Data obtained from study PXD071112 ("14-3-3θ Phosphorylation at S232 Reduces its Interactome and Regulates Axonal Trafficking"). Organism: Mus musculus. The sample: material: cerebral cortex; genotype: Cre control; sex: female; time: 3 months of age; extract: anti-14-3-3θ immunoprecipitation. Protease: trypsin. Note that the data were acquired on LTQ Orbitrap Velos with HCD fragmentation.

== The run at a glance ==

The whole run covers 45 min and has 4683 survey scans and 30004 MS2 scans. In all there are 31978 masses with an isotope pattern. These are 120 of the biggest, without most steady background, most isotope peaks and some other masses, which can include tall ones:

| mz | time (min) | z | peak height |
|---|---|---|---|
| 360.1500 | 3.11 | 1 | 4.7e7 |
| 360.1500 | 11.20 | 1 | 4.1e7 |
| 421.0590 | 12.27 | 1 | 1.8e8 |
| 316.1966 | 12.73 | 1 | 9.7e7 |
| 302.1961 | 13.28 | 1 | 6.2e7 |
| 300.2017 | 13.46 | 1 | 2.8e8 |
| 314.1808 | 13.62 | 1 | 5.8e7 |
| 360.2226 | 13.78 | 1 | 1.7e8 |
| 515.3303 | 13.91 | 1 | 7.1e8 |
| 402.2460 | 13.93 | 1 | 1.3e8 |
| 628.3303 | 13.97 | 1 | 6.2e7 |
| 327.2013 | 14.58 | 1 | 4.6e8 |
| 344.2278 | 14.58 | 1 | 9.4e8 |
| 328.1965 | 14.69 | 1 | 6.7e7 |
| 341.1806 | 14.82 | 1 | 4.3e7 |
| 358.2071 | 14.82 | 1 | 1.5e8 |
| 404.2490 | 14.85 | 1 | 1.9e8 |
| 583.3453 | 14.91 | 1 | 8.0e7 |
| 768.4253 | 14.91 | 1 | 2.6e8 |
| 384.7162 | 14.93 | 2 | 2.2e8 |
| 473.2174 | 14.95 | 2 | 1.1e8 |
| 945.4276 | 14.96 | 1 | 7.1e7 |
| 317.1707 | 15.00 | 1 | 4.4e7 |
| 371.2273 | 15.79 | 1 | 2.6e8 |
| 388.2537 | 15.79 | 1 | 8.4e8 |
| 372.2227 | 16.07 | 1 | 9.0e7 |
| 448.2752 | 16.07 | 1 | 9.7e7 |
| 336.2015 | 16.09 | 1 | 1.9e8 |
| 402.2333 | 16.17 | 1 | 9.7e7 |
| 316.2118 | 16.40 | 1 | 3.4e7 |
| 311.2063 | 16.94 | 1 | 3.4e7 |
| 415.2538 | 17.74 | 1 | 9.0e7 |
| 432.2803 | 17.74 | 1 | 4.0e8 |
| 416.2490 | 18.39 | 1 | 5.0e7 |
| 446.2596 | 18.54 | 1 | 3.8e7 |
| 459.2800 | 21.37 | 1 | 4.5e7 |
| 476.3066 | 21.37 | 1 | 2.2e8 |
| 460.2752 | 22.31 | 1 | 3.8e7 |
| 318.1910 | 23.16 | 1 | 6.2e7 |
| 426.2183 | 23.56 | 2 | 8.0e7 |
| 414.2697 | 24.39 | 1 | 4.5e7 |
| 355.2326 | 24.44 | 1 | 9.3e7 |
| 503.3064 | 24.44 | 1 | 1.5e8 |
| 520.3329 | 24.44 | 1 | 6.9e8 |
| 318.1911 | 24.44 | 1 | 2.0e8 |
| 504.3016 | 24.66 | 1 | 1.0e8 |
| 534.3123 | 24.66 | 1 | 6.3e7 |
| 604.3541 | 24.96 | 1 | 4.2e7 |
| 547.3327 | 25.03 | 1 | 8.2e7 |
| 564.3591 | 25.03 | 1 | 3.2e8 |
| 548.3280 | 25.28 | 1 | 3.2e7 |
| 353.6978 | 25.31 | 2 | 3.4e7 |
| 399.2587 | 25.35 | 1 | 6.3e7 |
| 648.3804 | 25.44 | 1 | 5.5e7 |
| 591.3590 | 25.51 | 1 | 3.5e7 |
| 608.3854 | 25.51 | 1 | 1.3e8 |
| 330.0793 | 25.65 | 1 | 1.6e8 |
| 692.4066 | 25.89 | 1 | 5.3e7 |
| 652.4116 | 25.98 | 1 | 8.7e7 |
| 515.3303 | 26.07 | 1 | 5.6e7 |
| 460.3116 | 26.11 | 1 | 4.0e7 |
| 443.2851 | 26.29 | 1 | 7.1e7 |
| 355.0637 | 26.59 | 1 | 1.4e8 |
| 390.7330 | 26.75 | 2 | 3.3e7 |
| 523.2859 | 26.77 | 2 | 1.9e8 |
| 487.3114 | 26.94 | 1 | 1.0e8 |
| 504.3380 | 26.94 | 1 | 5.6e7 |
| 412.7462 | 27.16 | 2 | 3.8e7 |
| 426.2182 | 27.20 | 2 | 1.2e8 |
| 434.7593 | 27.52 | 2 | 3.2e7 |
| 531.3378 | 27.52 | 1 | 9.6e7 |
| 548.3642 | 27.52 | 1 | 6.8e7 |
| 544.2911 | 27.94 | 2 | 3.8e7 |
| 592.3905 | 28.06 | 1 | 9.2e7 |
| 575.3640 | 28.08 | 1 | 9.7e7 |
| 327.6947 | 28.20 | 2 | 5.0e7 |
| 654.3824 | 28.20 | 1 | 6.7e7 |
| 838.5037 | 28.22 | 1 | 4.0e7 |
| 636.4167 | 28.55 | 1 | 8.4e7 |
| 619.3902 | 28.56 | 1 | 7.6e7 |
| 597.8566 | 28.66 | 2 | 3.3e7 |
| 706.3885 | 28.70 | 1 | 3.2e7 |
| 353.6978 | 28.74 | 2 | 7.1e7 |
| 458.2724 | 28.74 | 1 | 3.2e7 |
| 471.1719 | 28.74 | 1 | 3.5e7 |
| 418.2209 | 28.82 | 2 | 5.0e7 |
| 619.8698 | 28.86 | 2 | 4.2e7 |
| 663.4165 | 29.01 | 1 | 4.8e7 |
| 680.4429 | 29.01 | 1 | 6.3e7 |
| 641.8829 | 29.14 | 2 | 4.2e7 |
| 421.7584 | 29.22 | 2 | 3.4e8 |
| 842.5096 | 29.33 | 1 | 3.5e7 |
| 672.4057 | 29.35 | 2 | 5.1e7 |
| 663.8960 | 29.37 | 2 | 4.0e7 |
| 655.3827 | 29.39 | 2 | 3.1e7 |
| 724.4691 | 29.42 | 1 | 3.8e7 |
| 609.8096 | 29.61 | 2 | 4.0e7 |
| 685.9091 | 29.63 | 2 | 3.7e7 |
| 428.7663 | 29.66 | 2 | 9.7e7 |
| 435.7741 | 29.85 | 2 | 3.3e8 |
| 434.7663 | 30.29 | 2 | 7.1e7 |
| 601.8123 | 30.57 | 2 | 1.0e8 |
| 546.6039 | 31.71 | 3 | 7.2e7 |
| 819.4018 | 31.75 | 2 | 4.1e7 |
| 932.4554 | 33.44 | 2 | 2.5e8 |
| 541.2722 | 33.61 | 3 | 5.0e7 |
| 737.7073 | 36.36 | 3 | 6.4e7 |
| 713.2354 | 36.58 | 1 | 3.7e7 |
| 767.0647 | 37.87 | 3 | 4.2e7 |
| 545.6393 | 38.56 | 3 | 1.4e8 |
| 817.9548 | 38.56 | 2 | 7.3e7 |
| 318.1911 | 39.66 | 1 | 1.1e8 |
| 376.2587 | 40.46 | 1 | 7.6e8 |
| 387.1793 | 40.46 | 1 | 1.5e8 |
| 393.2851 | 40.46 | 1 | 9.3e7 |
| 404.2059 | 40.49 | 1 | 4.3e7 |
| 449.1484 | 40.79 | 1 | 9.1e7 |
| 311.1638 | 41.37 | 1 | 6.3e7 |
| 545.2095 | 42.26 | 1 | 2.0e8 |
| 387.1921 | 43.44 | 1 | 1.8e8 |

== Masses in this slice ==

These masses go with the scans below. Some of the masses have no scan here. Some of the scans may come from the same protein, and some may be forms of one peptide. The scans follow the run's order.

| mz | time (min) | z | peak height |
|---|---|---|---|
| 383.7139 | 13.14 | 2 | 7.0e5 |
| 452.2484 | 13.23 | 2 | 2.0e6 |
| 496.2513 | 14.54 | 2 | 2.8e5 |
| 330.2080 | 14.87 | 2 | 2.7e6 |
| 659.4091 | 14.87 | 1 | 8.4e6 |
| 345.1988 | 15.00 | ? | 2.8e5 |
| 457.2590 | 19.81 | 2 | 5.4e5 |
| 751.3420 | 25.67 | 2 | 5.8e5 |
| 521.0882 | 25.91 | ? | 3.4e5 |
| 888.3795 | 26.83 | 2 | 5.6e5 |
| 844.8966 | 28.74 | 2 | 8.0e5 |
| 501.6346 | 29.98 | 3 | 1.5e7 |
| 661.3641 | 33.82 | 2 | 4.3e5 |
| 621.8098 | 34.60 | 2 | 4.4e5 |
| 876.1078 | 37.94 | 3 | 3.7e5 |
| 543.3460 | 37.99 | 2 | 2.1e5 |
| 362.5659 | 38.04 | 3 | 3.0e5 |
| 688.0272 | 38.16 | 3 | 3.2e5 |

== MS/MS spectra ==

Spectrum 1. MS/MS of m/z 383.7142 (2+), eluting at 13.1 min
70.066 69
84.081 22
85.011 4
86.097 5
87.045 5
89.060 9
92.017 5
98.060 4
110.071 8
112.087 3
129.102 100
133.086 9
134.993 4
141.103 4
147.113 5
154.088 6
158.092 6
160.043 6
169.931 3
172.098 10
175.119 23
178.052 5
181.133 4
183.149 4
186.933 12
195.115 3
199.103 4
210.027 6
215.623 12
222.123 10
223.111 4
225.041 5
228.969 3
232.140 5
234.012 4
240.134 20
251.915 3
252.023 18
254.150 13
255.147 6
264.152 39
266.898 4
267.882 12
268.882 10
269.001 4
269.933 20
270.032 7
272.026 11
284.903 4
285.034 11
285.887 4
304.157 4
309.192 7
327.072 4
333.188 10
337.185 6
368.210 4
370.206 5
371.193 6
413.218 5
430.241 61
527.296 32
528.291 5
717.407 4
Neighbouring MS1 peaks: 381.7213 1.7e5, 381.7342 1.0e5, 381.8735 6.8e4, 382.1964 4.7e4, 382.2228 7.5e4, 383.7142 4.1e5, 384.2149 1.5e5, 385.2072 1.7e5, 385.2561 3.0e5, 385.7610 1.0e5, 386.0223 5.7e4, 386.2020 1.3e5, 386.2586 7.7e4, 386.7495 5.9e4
Peptide call: (-17.03)-QKPPTGR
Reliability: 0.98
Peak labels:
mz,ion
70.066,immonium P
430.241,y4
264.152,y5++
527.296,y5
175.119,y1
84.081,immonium K-NH3
240.134,b2
215.623,y4++
333.188,y3
222.123,b2-H2O
309.192,a3
337.185,b3
158.092,y1-NH3
255.147,y5-H2O++
413.218,y4-NH3
232.140,y2
223.111,b2-NH3
112.087,immonium R-NH3

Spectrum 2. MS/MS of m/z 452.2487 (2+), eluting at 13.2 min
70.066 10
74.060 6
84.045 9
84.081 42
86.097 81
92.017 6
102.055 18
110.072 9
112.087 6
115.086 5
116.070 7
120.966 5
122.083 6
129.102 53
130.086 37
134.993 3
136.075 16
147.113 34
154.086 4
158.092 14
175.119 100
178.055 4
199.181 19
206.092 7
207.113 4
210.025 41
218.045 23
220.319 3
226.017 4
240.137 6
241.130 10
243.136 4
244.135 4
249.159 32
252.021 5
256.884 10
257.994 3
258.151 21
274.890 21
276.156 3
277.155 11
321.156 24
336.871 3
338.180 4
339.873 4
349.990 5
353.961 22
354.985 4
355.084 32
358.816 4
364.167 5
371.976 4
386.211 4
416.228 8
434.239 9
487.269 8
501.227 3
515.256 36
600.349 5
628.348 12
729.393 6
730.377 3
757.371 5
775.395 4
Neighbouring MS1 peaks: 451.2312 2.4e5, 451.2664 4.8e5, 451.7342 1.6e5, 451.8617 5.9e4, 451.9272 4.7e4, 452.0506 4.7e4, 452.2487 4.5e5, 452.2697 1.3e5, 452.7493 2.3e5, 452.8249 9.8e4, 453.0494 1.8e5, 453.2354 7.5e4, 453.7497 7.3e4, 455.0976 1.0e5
Peptide call: TRQELEK
Reliability: 0.95
Peak labels:
mz,ion
86.097,immonium L/I
129.102,y1-H2O
84.081,immonium K-NH3
130.086,y1-NH3
515.256,b4
147.113,y1
258.151,b2
102.055,immonium E
628.348,b5
241.130,b2-NH3
84.045,immonium E-H2O
112.087,immonium R-NH3
729.393,a6
74.060,a1
600.349,a5
757.371,b6
386.211,b3
276.156,y2

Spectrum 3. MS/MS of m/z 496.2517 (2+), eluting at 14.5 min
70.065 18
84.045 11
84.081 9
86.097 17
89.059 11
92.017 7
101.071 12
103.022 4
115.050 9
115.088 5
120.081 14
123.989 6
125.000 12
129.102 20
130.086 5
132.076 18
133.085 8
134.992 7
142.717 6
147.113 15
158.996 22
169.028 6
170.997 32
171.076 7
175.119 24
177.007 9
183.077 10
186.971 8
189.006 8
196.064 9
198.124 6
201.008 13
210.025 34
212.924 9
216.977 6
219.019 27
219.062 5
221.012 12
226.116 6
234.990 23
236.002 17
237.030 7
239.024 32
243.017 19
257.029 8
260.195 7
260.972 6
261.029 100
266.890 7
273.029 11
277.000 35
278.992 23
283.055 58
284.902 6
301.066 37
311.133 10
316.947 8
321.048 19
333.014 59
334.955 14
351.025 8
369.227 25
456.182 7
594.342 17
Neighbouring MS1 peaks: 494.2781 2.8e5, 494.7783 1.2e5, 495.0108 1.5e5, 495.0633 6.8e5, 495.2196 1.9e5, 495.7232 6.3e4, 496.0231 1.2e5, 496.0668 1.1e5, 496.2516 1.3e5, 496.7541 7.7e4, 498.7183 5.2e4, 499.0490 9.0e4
Peptide call: (-17.03)-QAQSPQPPR
Reliability: 0.90
Peak labels:
mz,ion
369.227,y3
175.119,y1
70.065,immonium P
594.342,y5
101.071,immonium Q
84.045,a1
183.077,b2
311.133,b3

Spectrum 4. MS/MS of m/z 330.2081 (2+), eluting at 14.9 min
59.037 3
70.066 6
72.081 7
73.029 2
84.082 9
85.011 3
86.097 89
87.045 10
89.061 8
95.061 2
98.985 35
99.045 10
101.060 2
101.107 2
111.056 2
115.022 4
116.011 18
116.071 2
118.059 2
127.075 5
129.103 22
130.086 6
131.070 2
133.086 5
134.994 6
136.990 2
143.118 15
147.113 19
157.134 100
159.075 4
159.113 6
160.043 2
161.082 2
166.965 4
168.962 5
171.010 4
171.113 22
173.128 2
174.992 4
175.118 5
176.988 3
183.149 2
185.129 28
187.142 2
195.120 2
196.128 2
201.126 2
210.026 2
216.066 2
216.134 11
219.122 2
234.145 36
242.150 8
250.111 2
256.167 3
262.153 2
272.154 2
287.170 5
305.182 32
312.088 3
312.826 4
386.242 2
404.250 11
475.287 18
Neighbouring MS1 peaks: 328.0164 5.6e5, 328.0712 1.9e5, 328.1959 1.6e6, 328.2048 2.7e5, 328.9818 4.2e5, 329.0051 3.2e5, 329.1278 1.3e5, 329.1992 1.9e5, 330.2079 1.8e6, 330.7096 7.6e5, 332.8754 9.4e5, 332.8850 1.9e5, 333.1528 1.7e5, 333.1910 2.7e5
Peptide call: ALAVASK
Reliability: 0.98
Peak labels:
mz,ion
157.134,a2
86.097,immonium L/I
234.145,y2
305.182,y3
185.129,b2
171.113,internal-AV
129.103,y1-H2O
147.113,y1
475.287,y5
143.118,internal-AV-CO
216.134,y2-H2O
404.250,y4
84.082,immonium K-NH3
242.150,internal-AVA
72.081,immonium V
130.086,y1-NH3
287.170,y3-H2O
159.075,internal-AS
256.167,b3
386.242,y4-H2O
101.107,immonium K

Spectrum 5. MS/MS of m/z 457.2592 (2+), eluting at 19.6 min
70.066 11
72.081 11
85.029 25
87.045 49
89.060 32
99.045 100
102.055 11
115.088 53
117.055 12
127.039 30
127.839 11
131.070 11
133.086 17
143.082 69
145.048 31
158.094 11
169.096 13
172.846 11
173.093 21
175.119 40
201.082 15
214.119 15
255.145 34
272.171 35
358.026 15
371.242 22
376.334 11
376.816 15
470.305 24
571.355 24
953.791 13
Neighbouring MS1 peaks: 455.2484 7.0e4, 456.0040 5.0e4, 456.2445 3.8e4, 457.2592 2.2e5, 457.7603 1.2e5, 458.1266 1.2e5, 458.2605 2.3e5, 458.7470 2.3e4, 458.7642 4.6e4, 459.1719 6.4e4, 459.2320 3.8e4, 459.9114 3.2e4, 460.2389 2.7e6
Peptide call: AAAETVVPR
Reliability: 0.99
Peak labels:
mz,ion
143.082,b2
115.088,a2
175.119,y1
272.171,y2
255.145,y2-NH3
470.305,y4
571.355,y5
371.242,y3
214.119,b3
158.094,y1-NH3
72.081,immonium V
70.066,immonium P
102.055,immonium E

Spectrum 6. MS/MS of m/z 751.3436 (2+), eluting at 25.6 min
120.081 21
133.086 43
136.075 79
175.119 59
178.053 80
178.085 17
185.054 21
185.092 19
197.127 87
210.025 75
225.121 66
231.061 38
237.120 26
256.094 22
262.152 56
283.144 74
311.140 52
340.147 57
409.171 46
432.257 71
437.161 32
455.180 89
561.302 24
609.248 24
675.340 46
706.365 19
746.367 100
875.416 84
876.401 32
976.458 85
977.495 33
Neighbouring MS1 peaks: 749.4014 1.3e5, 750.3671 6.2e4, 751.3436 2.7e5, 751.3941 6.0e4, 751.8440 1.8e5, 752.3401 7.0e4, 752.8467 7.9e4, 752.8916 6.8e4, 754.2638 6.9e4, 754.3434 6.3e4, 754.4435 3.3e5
Peptide call: (-18.01)-ELDDATEANEGLSR
Reliability: 0.75
Peak labels:
mz,ion
746.367,y7
455.180,b4
197.127,a2
976.458,y9
875.416,y8
432.257,y4
225.121,b2
175.119,y1
340.147,b3
262.152,y2
675.340,y6
231.061,internal-DD
437.161,b4-H2O
561.302,y5
609.248,b6-H2O

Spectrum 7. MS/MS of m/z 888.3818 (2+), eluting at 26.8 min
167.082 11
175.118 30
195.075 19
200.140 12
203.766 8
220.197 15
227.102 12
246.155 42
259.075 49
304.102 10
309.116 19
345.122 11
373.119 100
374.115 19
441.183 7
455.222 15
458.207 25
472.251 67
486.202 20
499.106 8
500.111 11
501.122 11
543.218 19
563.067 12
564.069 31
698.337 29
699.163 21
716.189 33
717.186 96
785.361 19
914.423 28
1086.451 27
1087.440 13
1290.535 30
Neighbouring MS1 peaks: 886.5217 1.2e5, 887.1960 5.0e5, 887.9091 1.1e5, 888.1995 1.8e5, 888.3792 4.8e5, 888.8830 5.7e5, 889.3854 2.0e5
Peptide call: (-17.03)-QM(+15.99)NLGFGDESPEPEAR
Reliability: 0.99
Peak labels:
mz,ion
373.119,b3
472.251,y4
259.075,b2
246.155,y2
175.118,y1
1290.535,y12
698.337,y6
914.423,y8
1086.451,y10
458.207,a4
486.202,b4
195.075,b2-CH4SO
543.218,b5
309.116,b3-CH4SO
455.222,y4-NH3
227.102,internal-PE
345.122,a3

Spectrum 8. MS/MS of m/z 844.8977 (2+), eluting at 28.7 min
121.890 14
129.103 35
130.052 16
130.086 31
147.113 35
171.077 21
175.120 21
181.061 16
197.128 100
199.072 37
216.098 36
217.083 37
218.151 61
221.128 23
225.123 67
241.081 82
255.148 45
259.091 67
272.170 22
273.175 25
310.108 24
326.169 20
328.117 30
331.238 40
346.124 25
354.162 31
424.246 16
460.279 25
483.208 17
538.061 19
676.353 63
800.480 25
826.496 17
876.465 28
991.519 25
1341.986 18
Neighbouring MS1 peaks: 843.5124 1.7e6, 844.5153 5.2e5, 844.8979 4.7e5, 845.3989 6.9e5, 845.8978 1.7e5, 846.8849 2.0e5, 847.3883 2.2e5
Peptide call: (-17.03)-QLEESQDSLSEELAK
Reliability: 0.99
Peak labels:
mz,ion
197.128,a2
241.081,internal-EE-H2O
225.123,b2
259.091,internal-EE
676.353,y6
218.151,y2
331.238,y3
199.072,internal-ES-H2O
217.083,internal-ES
216.098,internal-SQ
147.113,y1
129.103,y1-H2O
354.162,b3
130.086,y1-NH3
328.117,internal-EES-H2O
876.465,y8
460.279,y4
346.124,internal-EES
326.169,a3
483.208,b4

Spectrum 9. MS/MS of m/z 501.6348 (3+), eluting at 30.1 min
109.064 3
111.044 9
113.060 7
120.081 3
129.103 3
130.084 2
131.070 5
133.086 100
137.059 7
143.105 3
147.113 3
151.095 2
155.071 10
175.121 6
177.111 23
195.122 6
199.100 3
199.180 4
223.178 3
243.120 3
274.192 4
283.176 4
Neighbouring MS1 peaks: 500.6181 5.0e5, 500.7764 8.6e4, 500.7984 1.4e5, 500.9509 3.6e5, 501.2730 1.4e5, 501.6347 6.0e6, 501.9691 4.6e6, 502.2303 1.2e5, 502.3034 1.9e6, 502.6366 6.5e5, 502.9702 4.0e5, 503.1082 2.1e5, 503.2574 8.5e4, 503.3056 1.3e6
Peptide call: not identified

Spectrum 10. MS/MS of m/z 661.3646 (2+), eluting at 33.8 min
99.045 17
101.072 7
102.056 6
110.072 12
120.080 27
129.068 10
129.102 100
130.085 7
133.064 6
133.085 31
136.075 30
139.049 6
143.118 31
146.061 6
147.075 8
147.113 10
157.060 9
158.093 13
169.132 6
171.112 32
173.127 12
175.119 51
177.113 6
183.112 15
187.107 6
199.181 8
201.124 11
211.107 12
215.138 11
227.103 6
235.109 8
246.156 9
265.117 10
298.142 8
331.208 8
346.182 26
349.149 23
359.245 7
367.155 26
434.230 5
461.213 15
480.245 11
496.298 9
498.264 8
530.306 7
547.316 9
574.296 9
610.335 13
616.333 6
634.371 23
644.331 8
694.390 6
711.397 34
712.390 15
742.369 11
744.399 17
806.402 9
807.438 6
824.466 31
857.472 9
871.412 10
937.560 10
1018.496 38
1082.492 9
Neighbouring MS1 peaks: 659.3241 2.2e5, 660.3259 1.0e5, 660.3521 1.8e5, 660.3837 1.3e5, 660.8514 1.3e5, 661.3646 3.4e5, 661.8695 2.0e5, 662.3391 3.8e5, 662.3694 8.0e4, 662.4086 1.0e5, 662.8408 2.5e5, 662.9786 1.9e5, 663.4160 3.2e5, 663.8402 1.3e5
Peptide call: (-17.03)-QVSSLLTNHLAR
Reliability: 0.99
Peak labels:
mz,ion
175.119,y1
711.397,y6
824.466,y7
367.155,b4-H2O
712.390,b7
183.112,a2
158.093,y1-NH3
610.335,y5
110.072,immonium H
211.107,b2
480.245,b5-H2O
937.560,y8
246.156,y2
547.316,y10-H2O++
496.298,y4
298.142,b3
498.264,b5
359.245,y3
101.072,immonium Q
807.438,y7-NH3
694.390,b7-H2O

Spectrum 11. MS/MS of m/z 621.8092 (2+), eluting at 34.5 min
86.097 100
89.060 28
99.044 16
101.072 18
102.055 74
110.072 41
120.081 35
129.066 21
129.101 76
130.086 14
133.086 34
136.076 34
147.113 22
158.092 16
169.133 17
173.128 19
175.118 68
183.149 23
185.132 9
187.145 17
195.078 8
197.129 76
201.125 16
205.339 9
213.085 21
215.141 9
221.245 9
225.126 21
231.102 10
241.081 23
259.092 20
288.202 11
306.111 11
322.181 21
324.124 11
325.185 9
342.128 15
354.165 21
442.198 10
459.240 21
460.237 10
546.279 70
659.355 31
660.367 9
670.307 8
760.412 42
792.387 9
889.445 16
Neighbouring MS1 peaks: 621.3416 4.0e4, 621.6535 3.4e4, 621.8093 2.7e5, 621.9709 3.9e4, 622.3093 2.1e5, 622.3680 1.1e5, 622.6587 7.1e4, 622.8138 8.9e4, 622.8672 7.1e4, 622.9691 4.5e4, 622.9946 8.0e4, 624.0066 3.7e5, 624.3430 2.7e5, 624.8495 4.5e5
Peptide call: (-17.03)-QIEETLSHFR
Reliability: 0.99
Peak labels:
mz,ion
86.097,immonium L/I
197.129,a2
102.055,immonium E
546.279,y4
175.118,y1
760.412,y6
110.072,immonium H
120.081,immonium F
659.355,y5
241.081,internal-EE-H2O
225.126,b2
354.165,b3
322.181,y2
459.240,y3
259.092,internal-EE
101.072,immonium Q
889.445,y7
158.092,y1-NH3

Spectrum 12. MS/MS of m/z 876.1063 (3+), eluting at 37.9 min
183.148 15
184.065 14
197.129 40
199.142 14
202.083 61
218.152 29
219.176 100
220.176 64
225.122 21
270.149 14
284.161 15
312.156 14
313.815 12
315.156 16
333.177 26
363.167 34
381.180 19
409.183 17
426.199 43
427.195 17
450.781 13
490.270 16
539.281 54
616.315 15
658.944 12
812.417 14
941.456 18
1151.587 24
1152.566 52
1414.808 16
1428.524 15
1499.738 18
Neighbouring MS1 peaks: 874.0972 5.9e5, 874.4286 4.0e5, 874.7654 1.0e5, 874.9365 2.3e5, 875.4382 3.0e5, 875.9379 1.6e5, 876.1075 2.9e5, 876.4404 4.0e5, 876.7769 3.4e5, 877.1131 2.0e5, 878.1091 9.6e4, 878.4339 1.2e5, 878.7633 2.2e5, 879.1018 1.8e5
Peptide call: QISNLQQSISDAEQ(-17.03)RGENALKDAK
Reliability: 0.10
Other candidates: QISNLQQSISDAEQRGEN(-17.03)ALKDAK - 0.10; QISNLQQ(-17.03)SISDAEQRGENALKDAK - 0.05; QISNLQ(-17.03)QSISDAEQRGENALKDAK - 0.05
Peak labels for the leading candidate:
mz,ion
539.281,b5-NH3
426.199,b4-NH3
218.152,y2
333.177,y3
225.122,b2-NH3
312.156,b3-NH3
812.417,b7

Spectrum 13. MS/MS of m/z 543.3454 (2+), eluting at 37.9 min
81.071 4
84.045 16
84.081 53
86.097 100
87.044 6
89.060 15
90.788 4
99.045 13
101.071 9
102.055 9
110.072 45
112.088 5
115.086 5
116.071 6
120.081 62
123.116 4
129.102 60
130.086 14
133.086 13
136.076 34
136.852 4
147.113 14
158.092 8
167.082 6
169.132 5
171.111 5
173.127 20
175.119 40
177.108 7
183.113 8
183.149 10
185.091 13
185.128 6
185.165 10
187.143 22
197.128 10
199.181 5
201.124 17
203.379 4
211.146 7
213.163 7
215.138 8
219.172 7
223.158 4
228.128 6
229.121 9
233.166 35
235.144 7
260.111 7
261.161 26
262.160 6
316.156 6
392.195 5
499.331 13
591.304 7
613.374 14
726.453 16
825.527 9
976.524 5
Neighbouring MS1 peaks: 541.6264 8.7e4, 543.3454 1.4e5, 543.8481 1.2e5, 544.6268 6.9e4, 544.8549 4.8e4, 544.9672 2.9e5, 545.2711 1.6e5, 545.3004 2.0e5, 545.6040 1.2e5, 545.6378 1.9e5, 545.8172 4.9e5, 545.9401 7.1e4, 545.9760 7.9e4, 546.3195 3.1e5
Peptide call: FLVLNPVKR
Reliability: 0.98
Peak labels:
mz,ion
86.097,immonium L/I
120.081,immonium F
84.081,immonium K-NH3
175.119,y1
233.166,a2
261.161,b2
726.453,y6
613.374,y5
499.331,y4
825.527,y7
158.092,y1-NH3
112.088,immonium R-NH3

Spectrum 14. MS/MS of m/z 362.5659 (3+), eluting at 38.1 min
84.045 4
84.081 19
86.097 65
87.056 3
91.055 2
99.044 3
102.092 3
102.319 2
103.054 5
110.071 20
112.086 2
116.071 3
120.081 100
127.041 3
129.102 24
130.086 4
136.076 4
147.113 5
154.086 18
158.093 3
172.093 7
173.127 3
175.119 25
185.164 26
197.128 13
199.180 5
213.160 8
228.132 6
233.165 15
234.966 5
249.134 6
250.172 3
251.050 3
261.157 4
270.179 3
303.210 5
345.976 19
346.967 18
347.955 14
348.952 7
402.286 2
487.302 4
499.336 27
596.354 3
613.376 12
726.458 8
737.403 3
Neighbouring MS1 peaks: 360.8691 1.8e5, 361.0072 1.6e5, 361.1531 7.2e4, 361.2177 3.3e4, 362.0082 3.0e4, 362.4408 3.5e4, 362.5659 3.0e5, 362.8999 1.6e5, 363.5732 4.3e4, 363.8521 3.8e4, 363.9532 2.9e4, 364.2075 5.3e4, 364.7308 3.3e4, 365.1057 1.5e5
The same neutral mass as scan 13, in a different charge state and at about the same time. The peaks in common include scan 13's b2, y1, y4, y5 and y6.
Peptide call: FLVLNPVKR
Reliability: 0.99
Peak labels:
mz,ion
120.081,immonium F
86.097,immonium L/I
499.336,y4
185.164,internal-LV-CO
175.119,y1
84.081,immonium K-NH3
233.165,a2
197.128,internal-PV
613.376,y5
726.458,y6
213.160,internal-LV
228.132,internal-LN
303.210,y2
261.157,b2
158.093,y1-NH3
87.056,immonium N
596.354,y5-NH3
250.172,y4++
112.086,immonium R-NH3
402.286,y3

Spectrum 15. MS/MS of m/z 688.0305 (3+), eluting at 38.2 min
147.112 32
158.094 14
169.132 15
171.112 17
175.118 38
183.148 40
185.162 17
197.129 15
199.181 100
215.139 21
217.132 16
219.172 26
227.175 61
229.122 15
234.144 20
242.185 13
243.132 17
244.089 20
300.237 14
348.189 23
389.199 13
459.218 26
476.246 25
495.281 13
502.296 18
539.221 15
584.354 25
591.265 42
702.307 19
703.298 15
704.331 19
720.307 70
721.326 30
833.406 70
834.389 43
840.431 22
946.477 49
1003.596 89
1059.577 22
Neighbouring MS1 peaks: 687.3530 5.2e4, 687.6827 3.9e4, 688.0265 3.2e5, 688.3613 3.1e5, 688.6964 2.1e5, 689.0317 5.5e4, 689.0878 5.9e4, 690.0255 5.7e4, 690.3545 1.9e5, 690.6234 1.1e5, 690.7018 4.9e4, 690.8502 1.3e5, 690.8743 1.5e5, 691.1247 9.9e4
Peptide call: IKKM(+15.99)EEEVLLLEDQNSK
Reliability: 0.99
Peak labels:
mz,ion
720.307,y6
833.406,y7
946.477,y8
591.265,y5
147.112,y1
459.218,y4-NH3
476.246,y4
348.189,y3
1059.577,y9
234.144,y2
702.307,y6-H2O
703.298,y6-NH3
242.185,b2

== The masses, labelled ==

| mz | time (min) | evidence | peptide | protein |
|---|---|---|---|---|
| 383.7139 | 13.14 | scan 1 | (-17.03)-QKPPTGR | Arhgap23 |
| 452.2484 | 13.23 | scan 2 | TRQELEK | Myh10 |
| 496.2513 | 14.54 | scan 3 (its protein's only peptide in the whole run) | (-17.03)-QAQSPQPPR | Syn3 (rests on one peptide) |
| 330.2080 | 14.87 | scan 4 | ALAVASK | Myh10 (or a close relative) |
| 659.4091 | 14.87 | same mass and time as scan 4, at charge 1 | ALAVASK | Myh10 (or a close relative) |
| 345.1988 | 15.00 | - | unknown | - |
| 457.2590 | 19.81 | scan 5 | AAAETVVPR | Nckipsd |
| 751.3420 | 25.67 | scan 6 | (-18.01)-ELDDATEANEGLSR (uncertain) | Myh10, if the peptide is right |
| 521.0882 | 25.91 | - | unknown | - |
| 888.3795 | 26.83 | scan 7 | (-17.03)-QM(+15.99)NLGFGDESPEPEAR | Arhgap23 |
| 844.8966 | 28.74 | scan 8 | (-17.03)-QLEESQDSLSEELAK | Kif5c |
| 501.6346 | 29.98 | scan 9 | unknown | - |
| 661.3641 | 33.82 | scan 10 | (-17.03)-QVSSLLTNHLAR | Hectd4 |
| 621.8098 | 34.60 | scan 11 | (-17.03)-QIEETLSHFR | Hk1 |
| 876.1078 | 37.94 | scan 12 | QISNLQQSISDAEQ(-17.03)RGENALKDAK (only a guess) | KRT1 of Homo sapiens (or a close relative), a contaminant, if the peptide is right |
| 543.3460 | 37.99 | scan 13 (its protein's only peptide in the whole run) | FLVLNPVKR | Mark3 (rests on one peptide) |
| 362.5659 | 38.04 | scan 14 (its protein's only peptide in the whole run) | FLVLNPVKR | Mark3 (rests on one peptide) |
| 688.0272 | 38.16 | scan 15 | IKKM(+15.99)EEEVLLLEDQNSK | Myh10 |

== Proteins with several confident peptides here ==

- Scans 1 and 7: 2 peptides of Rho GTPase-activating protein 23 (Arhgap23, Q69ZH9). These scans cover residues 491-497 and 506-521 of its 1483 residues.
- Scans 2, 4 and 15: 3 peptides of Myosin-10 (Myh10, Q61879). These scans cover residues 980-996, 1049-1055 and 1613-1619 of its 1976 residues. 1 of the peptides could also come from a close relative. Scan 6 may belong here too.